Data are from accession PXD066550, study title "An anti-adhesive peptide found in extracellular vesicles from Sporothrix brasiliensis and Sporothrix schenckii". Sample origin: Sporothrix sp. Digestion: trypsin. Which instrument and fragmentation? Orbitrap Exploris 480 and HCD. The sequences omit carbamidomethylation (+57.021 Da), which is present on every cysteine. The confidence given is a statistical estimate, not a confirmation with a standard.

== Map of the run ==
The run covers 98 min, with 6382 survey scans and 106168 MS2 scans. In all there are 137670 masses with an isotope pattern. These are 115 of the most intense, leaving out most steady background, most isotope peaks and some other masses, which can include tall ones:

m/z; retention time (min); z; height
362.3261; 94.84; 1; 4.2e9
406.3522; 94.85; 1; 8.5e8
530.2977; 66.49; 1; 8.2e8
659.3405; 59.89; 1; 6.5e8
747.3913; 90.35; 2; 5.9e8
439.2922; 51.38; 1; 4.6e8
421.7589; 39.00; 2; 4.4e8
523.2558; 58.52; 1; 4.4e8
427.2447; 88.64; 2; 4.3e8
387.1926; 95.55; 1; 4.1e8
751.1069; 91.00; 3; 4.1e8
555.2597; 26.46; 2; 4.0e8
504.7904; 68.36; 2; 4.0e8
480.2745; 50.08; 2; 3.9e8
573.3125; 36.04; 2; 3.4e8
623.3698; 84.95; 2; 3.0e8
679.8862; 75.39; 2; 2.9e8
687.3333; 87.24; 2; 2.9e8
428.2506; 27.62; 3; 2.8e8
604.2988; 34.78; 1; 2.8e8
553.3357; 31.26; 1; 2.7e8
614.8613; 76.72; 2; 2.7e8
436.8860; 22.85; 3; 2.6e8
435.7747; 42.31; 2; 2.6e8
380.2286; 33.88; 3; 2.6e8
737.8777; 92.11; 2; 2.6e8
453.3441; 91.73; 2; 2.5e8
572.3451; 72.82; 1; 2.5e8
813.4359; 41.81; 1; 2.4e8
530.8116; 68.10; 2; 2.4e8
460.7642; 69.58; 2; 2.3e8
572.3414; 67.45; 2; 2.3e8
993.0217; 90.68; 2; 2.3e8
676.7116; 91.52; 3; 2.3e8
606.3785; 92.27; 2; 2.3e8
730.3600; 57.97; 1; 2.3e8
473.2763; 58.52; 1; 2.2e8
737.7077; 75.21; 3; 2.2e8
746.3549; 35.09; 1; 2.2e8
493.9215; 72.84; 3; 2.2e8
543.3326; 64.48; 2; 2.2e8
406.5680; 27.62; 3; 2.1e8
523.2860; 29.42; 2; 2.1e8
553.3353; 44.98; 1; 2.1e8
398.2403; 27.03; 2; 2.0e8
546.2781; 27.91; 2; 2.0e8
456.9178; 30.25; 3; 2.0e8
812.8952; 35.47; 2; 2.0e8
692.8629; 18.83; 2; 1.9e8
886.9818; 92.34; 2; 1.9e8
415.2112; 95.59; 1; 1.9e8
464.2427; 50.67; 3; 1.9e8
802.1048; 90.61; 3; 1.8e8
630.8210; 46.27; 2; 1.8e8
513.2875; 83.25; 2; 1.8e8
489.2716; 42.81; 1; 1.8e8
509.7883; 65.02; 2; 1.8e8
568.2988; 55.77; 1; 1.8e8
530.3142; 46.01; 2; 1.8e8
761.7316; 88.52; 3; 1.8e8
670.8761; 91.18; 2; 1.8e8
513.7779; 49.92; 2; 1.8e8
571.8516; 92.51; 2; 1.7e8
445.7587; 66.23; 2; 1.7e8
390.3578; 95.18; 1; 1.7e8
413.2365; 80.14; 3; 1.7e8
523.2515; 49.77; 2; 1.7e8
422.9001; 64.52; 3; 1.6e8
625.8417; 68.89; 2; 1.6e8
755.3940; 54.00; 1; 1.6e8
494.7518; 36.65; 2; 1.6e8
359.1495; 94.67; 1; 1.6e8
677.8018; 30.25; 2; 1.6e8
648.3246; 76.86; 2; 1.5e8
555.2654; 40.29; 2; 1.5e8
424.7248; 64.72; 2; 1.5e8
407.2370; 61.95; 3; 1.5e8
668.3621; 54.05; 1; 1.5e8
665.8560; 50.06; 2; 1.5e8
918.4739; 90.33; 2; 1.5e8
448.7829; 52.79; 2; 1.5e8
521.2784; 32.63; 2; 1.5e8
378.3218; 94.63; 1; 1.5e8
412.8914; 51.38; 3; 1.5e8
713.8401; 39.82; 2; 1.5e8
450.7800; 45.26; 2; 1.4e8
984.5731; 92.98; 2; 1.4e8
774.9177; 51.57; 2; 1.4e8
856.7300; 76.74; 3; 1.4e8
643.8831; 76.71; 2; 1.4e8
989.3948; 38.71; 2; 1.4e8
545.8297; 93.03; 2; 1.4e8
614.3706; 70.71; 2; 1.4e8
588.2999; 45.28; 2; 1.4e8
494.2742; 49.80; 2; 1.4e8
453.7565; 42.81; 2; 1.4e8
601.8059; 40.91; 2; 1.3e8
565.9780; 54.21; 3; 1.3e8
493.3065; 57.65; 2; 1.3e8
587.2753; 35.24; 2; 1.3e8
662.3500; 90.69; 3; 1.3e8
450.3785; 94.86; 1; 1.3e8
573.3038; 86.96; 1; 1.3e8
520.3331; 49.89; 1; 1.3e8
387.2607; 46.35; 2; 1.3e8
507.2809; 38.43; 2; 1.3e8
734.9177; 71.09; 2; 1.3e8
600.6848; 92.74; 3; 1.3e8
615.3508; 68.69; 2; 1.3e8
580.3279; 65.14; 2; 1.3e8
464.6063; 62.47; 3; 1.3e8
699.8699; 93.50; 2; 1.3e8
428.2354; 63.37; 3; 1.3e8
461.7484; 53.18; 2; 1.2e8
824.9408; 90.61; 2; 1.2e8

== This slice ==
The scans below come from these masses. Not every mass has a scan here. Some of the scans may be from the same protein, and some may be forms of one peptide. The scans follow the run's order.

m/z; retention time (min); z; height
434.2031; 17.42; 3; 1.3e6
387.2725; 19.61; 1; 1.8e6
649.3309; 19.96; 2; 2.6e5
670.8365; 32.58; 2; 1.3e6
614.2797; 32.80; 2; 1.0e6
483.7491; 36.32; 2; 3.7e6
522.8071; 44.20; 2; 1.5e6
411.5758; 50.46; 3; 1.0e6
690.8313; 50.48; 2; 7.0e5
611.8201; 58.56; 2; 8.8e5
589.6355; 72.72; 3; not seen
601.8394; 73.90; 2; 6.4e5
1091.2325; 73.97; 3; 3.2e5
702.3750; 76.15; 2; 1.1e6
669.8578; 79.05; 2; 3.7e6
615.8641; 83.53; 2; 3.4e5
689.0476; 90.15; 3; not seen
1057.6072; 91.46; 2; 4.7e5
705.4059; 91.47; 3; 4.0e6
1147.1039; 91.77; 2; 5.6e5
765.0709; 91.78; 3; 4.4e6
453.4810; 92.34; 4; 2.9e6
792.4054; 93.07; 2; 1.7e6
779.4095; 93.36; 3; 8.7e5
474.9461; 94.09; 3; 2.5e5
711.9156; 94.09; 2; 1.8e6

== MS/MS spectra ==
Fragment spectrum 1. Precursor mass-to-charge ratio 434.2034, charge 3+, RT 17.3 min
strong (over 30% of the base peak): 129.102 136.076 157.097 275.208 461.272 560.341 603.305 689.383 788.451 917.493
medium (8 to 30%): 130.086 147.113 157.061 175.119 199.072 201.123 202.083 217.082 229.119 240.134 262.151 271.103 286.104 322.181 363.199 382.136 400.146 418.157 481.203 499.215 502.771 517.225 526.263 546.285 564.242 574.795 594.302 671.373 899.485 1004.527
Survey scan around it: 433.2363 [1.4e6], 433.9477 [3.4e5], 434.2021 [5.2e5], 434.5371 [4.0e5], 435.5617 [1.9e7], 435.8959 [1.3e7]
First choice: YERDPNYTSR 0.90
Labelled peaks: [(136.076, "imm(Y)"), (175.119, "y1"), (262.151, "y2"), (363.199, "y3"), (526.263, "y4"), (564.242, "b4")]

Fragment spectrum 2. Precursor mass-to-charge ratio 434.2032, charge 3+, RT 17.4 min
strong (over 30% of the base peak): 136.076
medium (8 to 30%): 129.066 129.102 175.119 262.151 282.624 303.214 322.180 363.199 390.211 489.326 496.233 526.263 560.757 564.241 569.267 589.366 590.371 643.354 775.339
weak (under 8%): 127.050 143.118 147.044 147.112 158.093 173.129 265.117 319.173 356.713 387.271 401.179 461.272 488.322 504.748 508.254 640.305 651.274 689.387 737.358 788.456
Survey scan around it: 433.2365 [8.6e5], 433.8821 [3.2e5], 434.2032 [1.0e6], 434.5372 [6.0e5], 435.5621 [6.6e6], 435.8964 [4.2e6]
Same precursor as scan 1 and at about the same time. Shared peaks include scan 1's b4, y1, y2, y3 and y4.
First choice: YERDPNYTSR 0.99
Labelled peaks: [(136.076, "imm(Y)"), (158.093, "y1-17"), (175.119, "y1"), (262.151, "y2"), (265.117, "a2"), (282.624, "b4^2"), (363.199, "y3"), (401.179, "internal ERD"), (496.233, "y8-17^2"), (504.748, "y8^2"), (508.254, "y4-18"), (526.263, "y4"), (560.757, "y9-17^2"), (564.241, "b4"), (569.267, "y9^2"), (640.305, "y5"), (737.358, "y6"), (775.339, "b6")]

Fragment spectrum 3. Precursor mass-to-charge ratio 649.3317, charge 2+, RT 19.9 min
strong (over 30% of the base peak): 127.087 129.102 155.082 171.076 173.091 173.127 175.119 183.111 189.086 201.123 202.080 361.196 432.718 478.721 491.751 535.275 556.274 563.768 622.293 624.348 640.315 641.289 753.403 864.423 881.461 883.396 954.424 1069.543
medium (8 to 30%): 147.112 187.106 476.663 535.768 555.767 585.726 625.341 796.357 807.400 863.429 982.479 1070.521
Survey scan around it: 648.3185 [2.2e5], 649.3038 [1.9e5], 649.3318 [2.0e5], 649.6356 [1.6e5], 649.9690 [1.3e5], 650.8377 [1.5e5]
First choice: EVSTQEGHALAR 0.99
Labelled peaks: [(175.119, "y1"), (201.123, "a2"), (432.718, "y8-17^2"), (535.275, "y10^2"), (753.403, "y7"), (881.461, "y8"), (1069.543, "y10")]

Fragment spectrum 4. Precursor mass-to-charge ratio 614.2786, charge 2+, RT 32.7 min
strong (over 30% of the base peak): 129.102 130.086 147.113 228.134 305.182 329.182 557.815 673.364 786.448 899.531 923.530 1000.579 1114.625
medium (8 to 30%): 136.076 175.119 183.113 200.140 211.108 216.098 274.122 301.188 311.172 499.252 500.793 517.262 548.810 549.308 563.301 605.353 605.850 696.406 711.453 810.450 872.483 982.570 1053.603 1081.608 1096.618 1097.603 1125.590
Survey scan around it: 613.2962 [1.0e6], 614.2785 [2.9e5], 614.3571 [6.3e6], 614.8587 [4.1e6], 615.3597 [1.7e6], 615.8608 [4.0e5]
First choice: ICVYCGSSPGK 0.25
Labelled peaks: [(129.102, "y1-18"), (130.086, "y1-17"), (136.076, "imm(Y)"), (147.113, "y1"), (274.122, "b2"), (301.188, "y3")]

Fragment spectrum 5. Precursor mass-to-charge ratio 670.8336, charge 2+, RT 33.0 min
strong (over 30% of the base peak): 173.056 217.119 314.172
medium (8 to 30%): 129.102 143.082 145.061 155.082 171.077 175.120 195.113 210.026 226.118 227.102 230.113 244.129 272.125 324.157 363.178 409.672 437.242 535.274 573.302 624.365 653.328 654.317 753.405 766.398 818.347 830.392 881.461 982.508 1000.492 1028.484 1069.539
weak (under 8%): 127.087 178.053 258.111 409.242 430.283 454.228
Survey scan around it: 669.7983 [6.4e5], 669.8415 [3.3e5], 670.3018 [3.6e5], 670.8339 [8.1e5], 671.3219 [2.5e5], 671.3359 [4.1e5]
Relative to scan 3, this peptide measures about 43.00 Da heavier. The peaks in common include that scan's y1, y7, y8, y10 and y10^2.
First choice: [Carbamyl]-EVSTQEGHALAR 0.90
Labelled peaks: [(145.061, "a1"), (173.056, "b1"), (175.120, "y1"), (244.129, "a2"), (272.125, "b2"), (430.283, "y4"), (535.274, "y10^2"), (624.365, "y6"), (753.405, "y7"), (881.461, "y8"), (982.508, "y9"), (1069.539, "y10")]

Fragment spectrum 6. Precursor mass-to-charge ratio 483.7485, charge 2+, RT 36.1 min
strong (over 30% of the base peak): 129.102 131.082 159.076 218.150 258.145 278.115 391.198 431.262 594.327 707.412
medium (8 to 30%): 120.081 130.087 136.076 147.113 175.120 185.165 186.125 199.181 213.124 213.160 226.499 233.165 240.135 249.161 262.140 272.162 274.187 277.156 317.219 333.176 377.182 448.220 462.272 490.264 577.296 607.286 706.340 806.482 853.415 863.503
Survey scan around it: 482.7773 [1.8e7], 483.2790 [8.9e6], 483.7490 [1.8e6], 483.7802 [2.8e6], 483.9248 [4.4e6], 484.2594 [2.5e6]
First choice: LFESTDVR 0.90
Labelled peaks: [(120.081, "imm(F)"), (175.120, "y1"), (233.165, "a2"), (274.187, "y2"), (490.264, "y4"), (577.296, "y5"), (706.340, "y6"), (853.415, "y7")]
Probable co-eluting peptide: TGVIYNVAK (2+, m/z 482.78): y1 147.113, b2 159.076, y2 218.150, b3 258.145, y3 317.219, y4 431.262, y5 594.327, y6 707.412, y7 806.482, y8 863.503

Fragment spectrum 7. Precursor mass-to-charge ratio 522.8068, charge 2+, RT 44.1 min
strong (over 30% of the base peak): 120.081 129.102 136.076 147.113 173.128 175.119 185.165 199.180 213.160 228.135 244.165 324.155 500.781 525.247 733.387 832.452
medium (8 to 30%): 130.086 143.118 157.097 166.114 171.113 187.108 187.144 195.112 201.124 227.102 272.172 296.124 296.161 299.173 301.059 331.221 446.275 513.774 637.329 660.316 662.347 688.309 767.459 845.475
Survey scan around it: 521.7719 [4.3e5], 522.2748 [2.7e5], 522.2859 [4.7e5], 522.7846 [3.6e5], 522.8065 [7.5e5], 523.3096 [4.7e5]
First choice: VIVATDLASR 0.99
Labelled peaks: [(175.119, "y1"), (185.165, "a2"), (213.160, "b2"), (446.275, "y4"), (662.347, "y6"), (733.387, "y7"), (832.452, "y8")]

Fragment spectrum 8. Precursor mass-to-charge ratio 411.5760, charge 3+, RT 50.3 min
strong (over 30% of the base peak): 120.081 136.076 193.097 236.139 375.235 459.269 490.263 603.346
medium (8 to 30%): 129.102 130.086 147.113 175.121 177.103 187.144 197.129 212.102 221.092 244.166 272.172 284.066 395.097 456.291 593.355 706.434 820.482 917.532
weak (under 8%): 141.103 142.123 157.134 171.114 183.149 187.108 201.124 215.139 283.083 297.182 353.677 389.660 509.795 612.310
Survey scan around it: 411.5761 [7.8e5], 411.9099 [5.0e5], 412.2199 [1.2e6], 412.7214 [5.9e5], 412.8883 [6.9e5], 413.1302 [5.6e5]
First choice: ITTPNLHAIPR 0.99
Labelled peaks: [(175.121, "y1"), (187.144, "a2"), (197.129, "b2-18"), (215.139, "b2"), (272.172, "y2"), (297.182, "y5^2"), (456.291, "y4"), (459.269, "y8^2"), (509.795, "y9^2"), (593.355, "y5"), (706.434, "y6"), (820.482, "y7"), (917.532, "y8")]

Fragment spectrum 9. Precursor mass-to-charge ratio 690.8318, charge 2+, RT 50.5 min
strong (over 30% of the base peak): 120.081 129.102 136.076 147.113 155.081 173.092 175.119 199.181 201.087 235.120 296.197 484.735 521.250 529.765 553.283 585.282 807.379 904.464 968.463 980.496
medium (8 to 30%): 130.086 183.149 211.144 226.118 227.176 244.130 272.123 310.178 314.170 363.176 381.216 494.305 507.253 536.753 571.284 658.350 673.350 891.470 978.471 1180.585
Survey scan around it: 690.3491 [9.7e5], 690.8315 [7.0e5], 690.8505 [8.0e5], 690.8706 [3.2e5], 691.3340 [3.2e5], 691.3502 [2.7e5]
First choice: AEAEDEEILAYK 0.99
Labelled peaks: [(129.102, "y1-18"), (130.086, "y1-17"), (136.076, "imm(Y)"), (147.113, "y1"), (173.092, "a2"), (201.087, "b2"), (244.130, "a3"), (272.123, "b3"), (310.178, "y2"), (381.216, "y3"), (494.305, "y4"), (980.496, "y8"), (1180.585, "y10")]

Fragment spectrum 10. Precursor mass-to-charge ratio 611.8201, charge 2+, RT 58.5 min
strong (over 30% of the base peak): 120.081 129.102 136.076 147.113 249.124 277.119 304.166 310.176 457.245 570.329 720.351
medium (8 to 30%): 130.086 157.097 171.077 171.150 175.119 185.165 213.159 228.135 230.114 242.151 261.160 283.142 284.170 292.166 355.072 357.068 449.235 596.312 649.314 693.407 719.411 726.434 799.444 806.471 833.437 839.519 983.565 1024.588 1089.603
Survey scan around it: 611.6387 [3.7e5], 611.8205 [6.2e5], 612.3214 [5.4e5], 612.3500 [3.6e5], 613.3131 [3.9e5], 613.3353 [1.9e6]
First choice: EFLLAAETGSGK 0.99
Labelled peaks: [(120.081, "imm(F)"), (129.102, "y1-18"), (130.086, "y1-17"), (147.113, "y1"), (249.124, "a2"), (277.119, "b2"), (449.235, "y5"), (649.314, "y7"), (720.351, "y8"), (833.437, "y9")]

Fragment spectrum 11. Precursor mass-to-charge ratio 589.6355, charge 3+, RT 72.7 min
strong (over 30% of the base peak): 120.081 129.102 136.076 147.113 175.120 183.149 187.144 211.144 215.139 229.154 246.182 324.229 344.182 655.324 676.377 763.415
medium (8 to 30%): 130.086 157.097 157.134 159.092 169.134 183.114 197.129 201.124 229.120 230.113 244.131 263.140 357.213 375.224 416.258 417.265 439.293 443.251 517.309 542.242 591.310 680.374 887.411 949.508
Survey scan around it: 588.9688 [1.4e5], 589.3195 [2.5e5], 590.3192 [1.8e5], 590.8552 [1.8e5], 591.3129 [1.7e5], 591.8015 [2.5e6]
First choice: HFAGELYSVSPYLQR 0.99
Labelled peaks: [(120.081, "imm(F)"), (136.076, "imm(Y)"), (175.120, "y1"), (416.258, "y3"), (542.242, "b5"), (655.324, "b6"), (676.377, "y5"), (763.415, "y6"), (887.411, "b8-18"), (949.508, "y8")]

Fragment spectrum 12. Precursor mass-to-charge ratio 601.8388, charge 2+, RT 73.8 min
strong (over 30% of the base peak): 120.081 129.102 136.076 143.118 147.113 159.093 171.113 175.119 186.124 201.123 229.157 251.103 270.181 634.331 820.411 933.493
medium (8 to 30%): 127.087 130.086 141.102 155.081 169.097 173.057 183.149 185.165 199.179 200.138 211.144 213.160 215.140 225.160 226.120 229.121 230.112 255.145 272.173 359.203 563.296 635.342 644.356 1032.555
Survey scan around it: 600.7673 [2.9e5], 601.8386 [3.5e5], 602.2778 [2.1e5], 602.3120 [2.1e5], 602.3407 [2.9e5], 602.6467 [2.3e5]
First choice: VAVLWAYQPR 0.99
Labelled peaks: [(136.076, "imm(Y)"), (143.118, "a2"), (159.093, "imm(W)"), (171.113, "b2"), (175.119, "y1"), (185.165, "internal VL-28"), (213.160, "internal VL"), (226.120, "internal QP"), (255.145, "y2-17"), (270.181, "b3"), (272.173, "y2"), (563.296, "y4"), (634.331, "y5"), (820.411, "y6"), (933.493, "y7"), (1032.555, "y8")]

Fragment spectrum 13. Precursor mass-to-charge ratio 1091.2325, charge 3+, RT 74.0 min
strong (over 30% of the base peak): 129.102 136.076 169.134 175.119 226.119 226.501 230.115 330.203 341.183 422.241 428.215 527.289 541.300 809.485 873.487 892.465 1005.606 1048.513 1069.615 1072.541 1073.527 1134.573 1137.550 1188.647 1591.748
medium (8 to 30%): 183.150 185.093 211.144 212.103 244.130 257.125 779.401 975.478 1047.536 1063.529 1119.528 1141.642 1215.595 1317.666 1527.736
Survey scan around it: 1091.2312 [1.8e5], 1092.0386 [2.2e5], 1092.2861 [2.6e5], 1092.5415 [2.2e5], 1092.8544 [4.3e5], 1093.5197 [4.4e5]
First choice: VKESTASSPSYPGSPIAAANSQAPVPVM[Oxidation]LVGNK with an M+1 precursor 0.60
Labelled peaks: [(129.102, "y1-18"), (136.076, "imm(Y)"), (211.144, "b2-17"), (244.130, "y2-17"), (257.125, "internal AAN"), (527.289, "b5-18"), (809.485, "y8-64"), (873.487, "y8"), (1005.606, "y10-64"), (1069.615, "y10"), (1119.528, "b11-18"), (1137.550, "b11")]

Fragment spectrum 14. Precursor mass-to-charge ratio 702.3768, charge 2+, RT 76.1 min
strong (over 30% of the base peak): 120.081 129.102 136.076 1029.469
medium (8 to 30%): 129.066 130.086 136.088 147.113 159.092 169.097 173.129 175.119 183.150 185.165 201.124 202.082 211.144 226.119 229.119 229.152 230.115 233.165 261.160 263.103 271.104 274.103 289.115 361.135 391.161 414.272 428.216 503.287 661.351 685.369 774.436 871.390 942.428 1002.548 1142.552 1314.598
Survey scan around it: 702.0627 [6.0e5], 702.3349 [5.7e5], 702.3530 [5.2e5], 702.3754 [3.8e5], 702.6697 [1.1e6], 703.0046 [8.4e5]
First choice: SNSIDLISAGLEGK 0.99
Labelled peaks: [(129.102, "y1-18"), (130.086, "y1-17"), (147.113, "y1"), (202.082, "b2"), (271.104, "b3-18"), (289.115, "b3"), (503.287, "y5"), (661.351, "y7"), (774.436, "y8"), (1002.548, "y10")]

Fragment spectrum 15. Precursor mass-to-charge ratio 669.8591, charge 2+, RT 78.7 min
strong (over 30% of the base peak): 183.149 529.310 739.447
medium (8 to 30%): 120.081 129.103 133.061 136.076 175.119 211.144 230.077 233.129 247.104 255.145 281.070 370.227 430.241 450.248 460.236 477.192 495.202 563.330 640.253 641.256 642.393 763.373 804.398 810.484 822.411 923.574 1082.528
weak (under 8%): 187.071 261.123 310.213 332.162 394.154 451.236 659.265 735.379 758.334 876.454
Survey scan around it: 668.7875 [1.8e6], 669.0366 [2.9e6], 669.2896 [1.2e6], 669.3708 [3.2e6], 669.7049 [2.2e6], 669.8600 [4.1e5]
First choice: YSVILPTFNER 0.90
Labelled peaks: [(120.081, "imm(F)"), (136.076, "imm(Y)"), (175.119, "y1"), (332.162, "b3-18"), (763.373, "y6"), (876.454, "y7")]

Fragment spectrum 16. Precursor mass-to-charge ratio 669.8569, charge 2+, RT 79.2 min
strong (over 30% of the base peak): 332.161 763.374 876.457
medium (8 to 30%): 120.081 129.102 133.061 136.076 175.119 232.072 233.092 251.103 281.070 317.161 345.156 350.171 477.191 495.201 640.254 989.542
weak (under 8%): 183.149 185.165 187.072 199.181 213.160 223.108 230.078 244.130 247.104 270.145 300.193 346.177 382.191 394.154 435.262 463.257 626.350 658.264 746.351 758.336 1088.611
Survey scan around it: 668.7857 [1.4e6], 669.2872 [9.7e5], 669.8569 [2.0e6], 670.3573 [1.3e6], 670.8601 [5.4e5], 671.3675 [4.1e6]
Same precursor as scan 15. Shared peaks include scan 15's y1, y6 and y7.
First choice: YSVILPTFNER 0.99
Labelled peaks: [(120.081, "imm(F)"), (136.076, "imm(Y)"), (175.119, "y1"), (185.165, "internal VI-28"), (213.160, "internal VI"), (223.108, "a2"), (233.092, "b2-18"), (251.103, "b2"), (300.193, "internal SVI"), (332.161, "b3-18"), (346.177, "internal PTF"), (350.171, "b3"), (382.191, "y6^2"), (435.262, "a4"), (463.257, "b4"), (746.351, "y6-17"), (763.374, "y6"), (876.457, "y7"), (989.542, "y8"), (1088.611, "y9")]

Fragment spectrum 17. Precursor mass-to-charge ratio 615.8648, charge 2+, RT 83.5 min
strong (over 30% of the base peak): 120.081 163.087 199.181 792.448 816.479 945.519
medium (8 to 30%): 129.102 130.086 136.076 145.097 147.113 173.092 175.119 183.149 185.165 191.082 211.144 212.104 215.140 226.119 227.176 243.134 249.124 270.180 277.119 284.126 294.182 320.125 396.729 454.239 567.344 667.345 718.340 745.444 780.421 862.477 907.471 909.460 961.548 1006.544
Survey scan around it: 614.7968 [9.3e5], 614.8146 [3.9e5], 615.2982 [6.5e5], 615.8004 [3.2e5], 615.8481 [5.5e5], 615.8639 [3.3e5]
First choice: GVIVANEILFR 0.90
Labelled peaks: [(120.081, "imm(F)"), (129.102, "a2"), (175.119, "y1"), (270.180, "b3"), (862.477, "y7"), (961.548, "y8")]

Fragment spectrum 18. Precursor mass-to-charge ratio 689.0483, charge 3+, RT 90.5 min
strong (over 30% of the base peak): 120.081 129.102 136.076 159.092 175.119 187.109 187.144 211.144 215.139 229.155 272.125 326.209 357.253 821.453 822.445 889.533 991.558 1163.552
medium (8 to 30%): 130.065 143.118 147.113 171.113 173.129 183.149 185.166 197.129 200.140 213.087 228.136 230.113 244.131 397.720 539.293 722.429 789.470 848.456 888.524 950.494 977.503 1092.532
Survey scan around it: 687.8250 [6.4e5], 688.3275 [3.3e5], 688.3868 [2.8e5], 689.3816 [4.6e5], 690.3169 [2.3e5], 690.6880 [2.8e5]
First choice: IRPDGPWQVQVMSTLPLK 0.90
Labelled peaks: [(129.102, "y1-18"), (147.113, "y1"), (159.092, "imm(W)"), (175.119, "b3-18^2"), (357.253, "y3"), (539.293, "b5"), (789.470, "y7"), (822.445, "b7"), (888.524, "y8"), (950.494, "b8")]

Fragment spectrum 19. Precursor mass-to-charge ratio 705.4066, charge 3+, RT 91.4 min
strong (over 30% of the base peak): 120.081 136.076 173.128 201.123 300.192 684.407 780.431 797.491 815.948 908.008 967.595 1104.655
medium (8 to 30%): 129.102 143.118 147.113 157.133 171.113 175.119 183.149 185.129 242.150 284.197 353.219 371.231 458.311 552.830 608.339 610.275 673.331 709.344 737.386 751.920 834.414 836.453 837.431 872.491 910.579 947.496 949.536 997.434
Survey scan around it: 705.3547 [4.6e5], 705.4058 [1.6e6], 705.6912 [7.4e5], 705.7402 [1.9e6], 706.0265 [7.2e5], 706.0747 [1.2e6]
First choice: SLVALAGPDSVHGIIPEALVR 0.99
Labelled peaks: [(143.118, "internal VA-28"), (157.133, "internal AL-28"), (171.113, "internal VA"), (173.128, "a2"), (175.119, "y1"), (185.129, "internal AL"), (201.123, "b2"), (242.150, "internal LAG"), (284.197, "internal LVA"), (300.192, "b3"), (353.219, "b4-18"), (371.231, "b4"), (458.311, "y4"), (552.830, "y10^2"), (684.407, "y6"), (751.920, "y14^2"), (780.431, "y15^2"), (797.491, "y7"), (815.948, "y16^2"), (872.491, "y17^2"), (908.008, "y18^2"), (910.579, "y8"), (967.595, "y9"), (1104.655, "y10")]
Probable co-eluting peptide: VHGMANVQAEELVEFASGVK (3+, m/z 705.69): y1 147.113, y6 608.339, b6 610.275, b7 709.344, y7 737.386, y8 836.453, y9 949.536

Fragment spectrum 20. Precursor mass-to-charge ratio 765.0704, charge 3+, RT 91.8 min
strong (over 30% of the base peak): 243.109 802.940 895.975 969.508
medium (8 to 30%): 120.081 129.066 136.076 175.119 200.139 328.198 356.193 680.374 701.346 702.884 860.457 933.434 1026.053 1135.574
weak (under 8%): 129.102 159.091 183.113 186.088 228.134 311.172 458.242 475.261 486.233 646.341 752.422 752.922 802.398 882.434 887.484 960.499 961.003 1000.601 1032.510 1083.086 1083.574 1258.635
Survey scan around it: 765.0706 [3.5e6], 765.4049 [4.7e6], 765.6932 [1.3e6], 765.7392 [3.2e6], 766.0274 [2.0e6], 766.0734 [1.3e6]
First choice: GANIFADTVLRPGVSDLTGSFR 0.99
Labelled peaks: [(120.081, "imm(F)"), (129.066, "b2"), (175.119, "y1"), (186.088, "internal AN"), (200.139, "internal NI-28"), (228.134, "internal NI"), (243.109, "b3"), (328.198, "a4"), (356.193, "b4"), (486.233, "b5-17"), (646.341, "y12^2"), (680.374, "y6"), (702.884, "y13^2"), (752.422, "y14^2"), (752.922, "y14^2 M+1"), (802.940, "y15^2"), (860.457, "y16^2"), (882.434, "y8"), (895.975, "y17^2"), (960.499, "y18-18^2"), (961.003, "y18-17^2"), (969.508, "y18^2"), (1026.053, "y19^2"), (1135.574, "y11")]

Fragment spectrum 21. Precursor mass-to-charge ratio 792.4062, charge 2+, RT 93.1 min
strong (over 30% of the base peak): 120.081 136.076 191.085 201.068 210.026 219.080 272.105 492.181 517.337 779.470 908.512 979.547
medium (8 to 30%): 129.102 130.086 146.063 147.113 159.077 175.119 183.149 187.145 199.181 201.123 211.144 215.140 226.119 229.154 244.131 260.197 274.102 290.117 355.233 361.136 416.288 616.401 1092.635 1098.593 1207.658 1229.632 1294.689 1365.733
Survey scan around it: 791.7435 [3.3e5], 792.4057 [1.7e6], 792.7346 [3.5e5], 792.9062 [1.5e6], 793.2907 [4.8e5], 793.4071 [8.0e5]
First choice: unidentified

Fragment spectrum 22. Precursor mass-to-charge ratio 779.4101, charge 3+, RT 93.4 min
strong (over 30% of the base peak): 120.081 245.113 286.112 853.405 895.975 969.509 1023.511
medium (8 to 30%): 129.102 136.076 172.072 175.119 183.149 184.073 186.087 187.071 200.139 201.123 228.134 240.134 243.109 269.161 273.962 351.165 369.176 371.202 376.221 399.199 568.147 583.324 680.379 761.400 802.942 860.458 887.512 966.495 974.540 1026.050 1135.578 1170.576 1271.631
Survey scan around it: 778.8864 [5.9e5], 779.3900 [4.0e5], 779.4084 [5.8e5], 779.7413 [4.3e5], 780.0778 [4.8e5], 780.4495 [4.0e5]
First choice: [Carbamyl]-GANIFADTVLRPGVSDLTGSFR 0.30
Labelled peaks: [(120.081, "imm(F)"), (172.072, "b2"), (175.119, "y1"), (186.087, "internal AN"), (187.071, "internal AD"), (200.139, "internal NI-28"), (201.123, "internal TV"), (228.134, "internal NI"), (286.112, "b3"), (371.202, "a4"), (399.199, "b4"), (680.379, "y6"), (802.942, "y15^2"), (860.458, "y16^2"), (895.975, "y17^2"), (969.509, "y18^2"), (1026.050, "y19^2"), (1135.578, "y11")]

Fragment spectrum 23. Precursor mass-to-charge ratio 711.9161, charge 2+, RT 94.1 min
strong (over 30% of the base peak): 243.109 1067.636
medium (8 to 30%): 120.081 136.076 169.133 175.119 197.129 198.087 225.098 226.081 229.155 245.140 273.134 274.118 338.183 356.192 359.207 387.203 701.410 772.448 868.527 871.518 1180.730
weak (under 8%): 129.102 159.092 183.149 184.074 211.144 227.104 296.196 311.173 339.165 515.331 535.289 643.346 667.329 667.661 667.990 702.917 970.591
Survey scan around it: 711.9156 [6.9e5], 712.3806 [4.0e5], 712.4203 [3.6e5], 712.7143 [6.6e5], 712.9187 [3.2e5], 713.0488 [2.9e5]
First choice: QNLPVVAWLLNR 0.99
Labelled peaks: [(159.092, "imm(W)"), (169.133, "internal PV-28"), (175.119, "y1"), (183.149, "internal LP-28"), (197.129, "internal PV"), (211.144, "internal LP"), (225.098, "b2-18"), (226.081, "b2-17"), (243.109, "b2"), (296.196, "internal PVV"), (338.183, "b3-18"), (339.165, "b3-17"), (356.192, "b3"), (515.331, "y4"), (535.289, "b5-17"), (701.410, "y5"), (702.917, "p-18^2"), (772.448, "y6"), (871.518, "y7"), (970.591, "y8"), (1067.636, "y9"), (1180.730, "y10")]

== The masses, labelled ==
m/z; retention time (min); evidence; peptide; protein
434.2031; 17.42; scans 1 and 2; YERDPNYTSR; Lysine decarboxylase-like protein (A0ABP0BHX0)
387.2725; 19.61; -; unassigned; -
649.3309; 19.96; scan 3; EVSTQEGHALAR; ras2
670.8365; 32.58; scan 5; [Carbamyl]-EVSTQEGHALAR; ras2
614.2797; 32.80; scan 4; ICVYCGSSPGK (only a guess); Lysine decarboxylase-like protein (A0ABP0BHX0), if the peptide is right
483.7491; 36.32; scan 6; LFESTDVR; DPM1
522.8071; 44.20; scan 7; VIVATDLASR; MRH4
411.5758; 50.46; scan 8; ITTPNLHAIPR; MRH4
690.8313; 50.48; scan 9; AEAEDEEILAYK; MRH4
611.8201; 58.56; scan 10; EFLLAAETGSGK; MRH4
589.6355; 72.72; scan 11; HFAGELYSVSPYLQR; PSD1
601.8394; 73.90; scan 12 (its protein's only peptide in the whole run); VAVLWAYQPR; SH3 domain-containing protein (A0ABP0BDH7) (rests on one peptide)
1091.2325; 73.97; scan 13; VKESTASSPSYPGSPIAAANSQAPVPVM[Oxidation]LVGNK with an M+1 precursor (uncertain); ras2, if the peptide is right
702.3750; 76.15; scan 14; SNSIDLISAGLEGK; DAL2
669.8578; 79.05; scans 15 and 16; YSVILPTFNER; DPM1
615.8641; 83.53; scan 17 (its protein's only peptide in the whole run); GVIVANEILFR; glucan endo-1,3-beta-D-glucosidase (A0ABP0C8E3) (rests on one peptide)
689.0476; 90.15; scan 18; IRPDGPWQVQVMSTLPLK; PSD1
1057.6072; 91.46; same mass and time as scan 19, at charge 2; SLVALAGPDSVHGIIPEALVR; Lysine decarboxylase-like protein (A0ABP0BHX0)
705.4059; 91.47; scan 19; SLVALAGPDSVHGIIPEALVR; Lysine decarboxylase-like protein (A0ABP0BHX0)
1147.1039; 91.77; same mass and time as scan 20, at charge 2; GANIFADTVLRPGVSDLTGSFR; DPM1
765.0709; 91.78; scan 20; GANIFADTVLRPGVSDLTGSFR; DPM1
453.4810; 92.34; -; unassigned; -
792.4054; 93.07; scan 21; unassigned; -
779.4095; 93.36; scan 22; [Carbamyl]-GANIFADTVLRPGVSDLTGSFR (only a guess); DPM1, if the peptide is right
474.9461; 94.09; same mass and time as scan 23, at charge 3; QNLPVVAWLLNR; DPM1
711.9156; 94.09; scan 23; QNLPVVAWLLNR; DPM1

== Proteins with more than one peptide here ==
- Scans 1, 2 and 19: 2 peptides of Lysine decarboxylase-like protein (SEUCBS140593_003807, A0ABP0BHX0, Sporothrix eucalyptigena). These scans cover residues 92-122 of its 293 residues. Scan 4 may belong here too.
- Scans 6, 15, 16, 20 and 23: 4 peptides of Dolichol-phosphate mannosyltransferase subunit 1 (DPM1, A0ABP0CLD3, Sporothrix eucalyptigena). These scans cover residues 9-31, 148-169 and 179-186 of its 241 residues. Scan 22 may belong here too.
- Scans 7, 8, 9 and 10: 4 peptides of RNA helicase (MRH4, A0ABP0BW50, Sporothrix eucalyptigena). These scans cover residues 233-244, 259-270, 435-445 and 567-576 of its 641 residues.
- Scans 11 and 18: 2 peptides of Phosphatidylserine decarboxylase proenzyme 1, mitochondrial (PSD1, A0ABP0BQY3, Sporothrix eucalyptigena). These scans cover residues 120-137 and 382-396 of its 547 residues.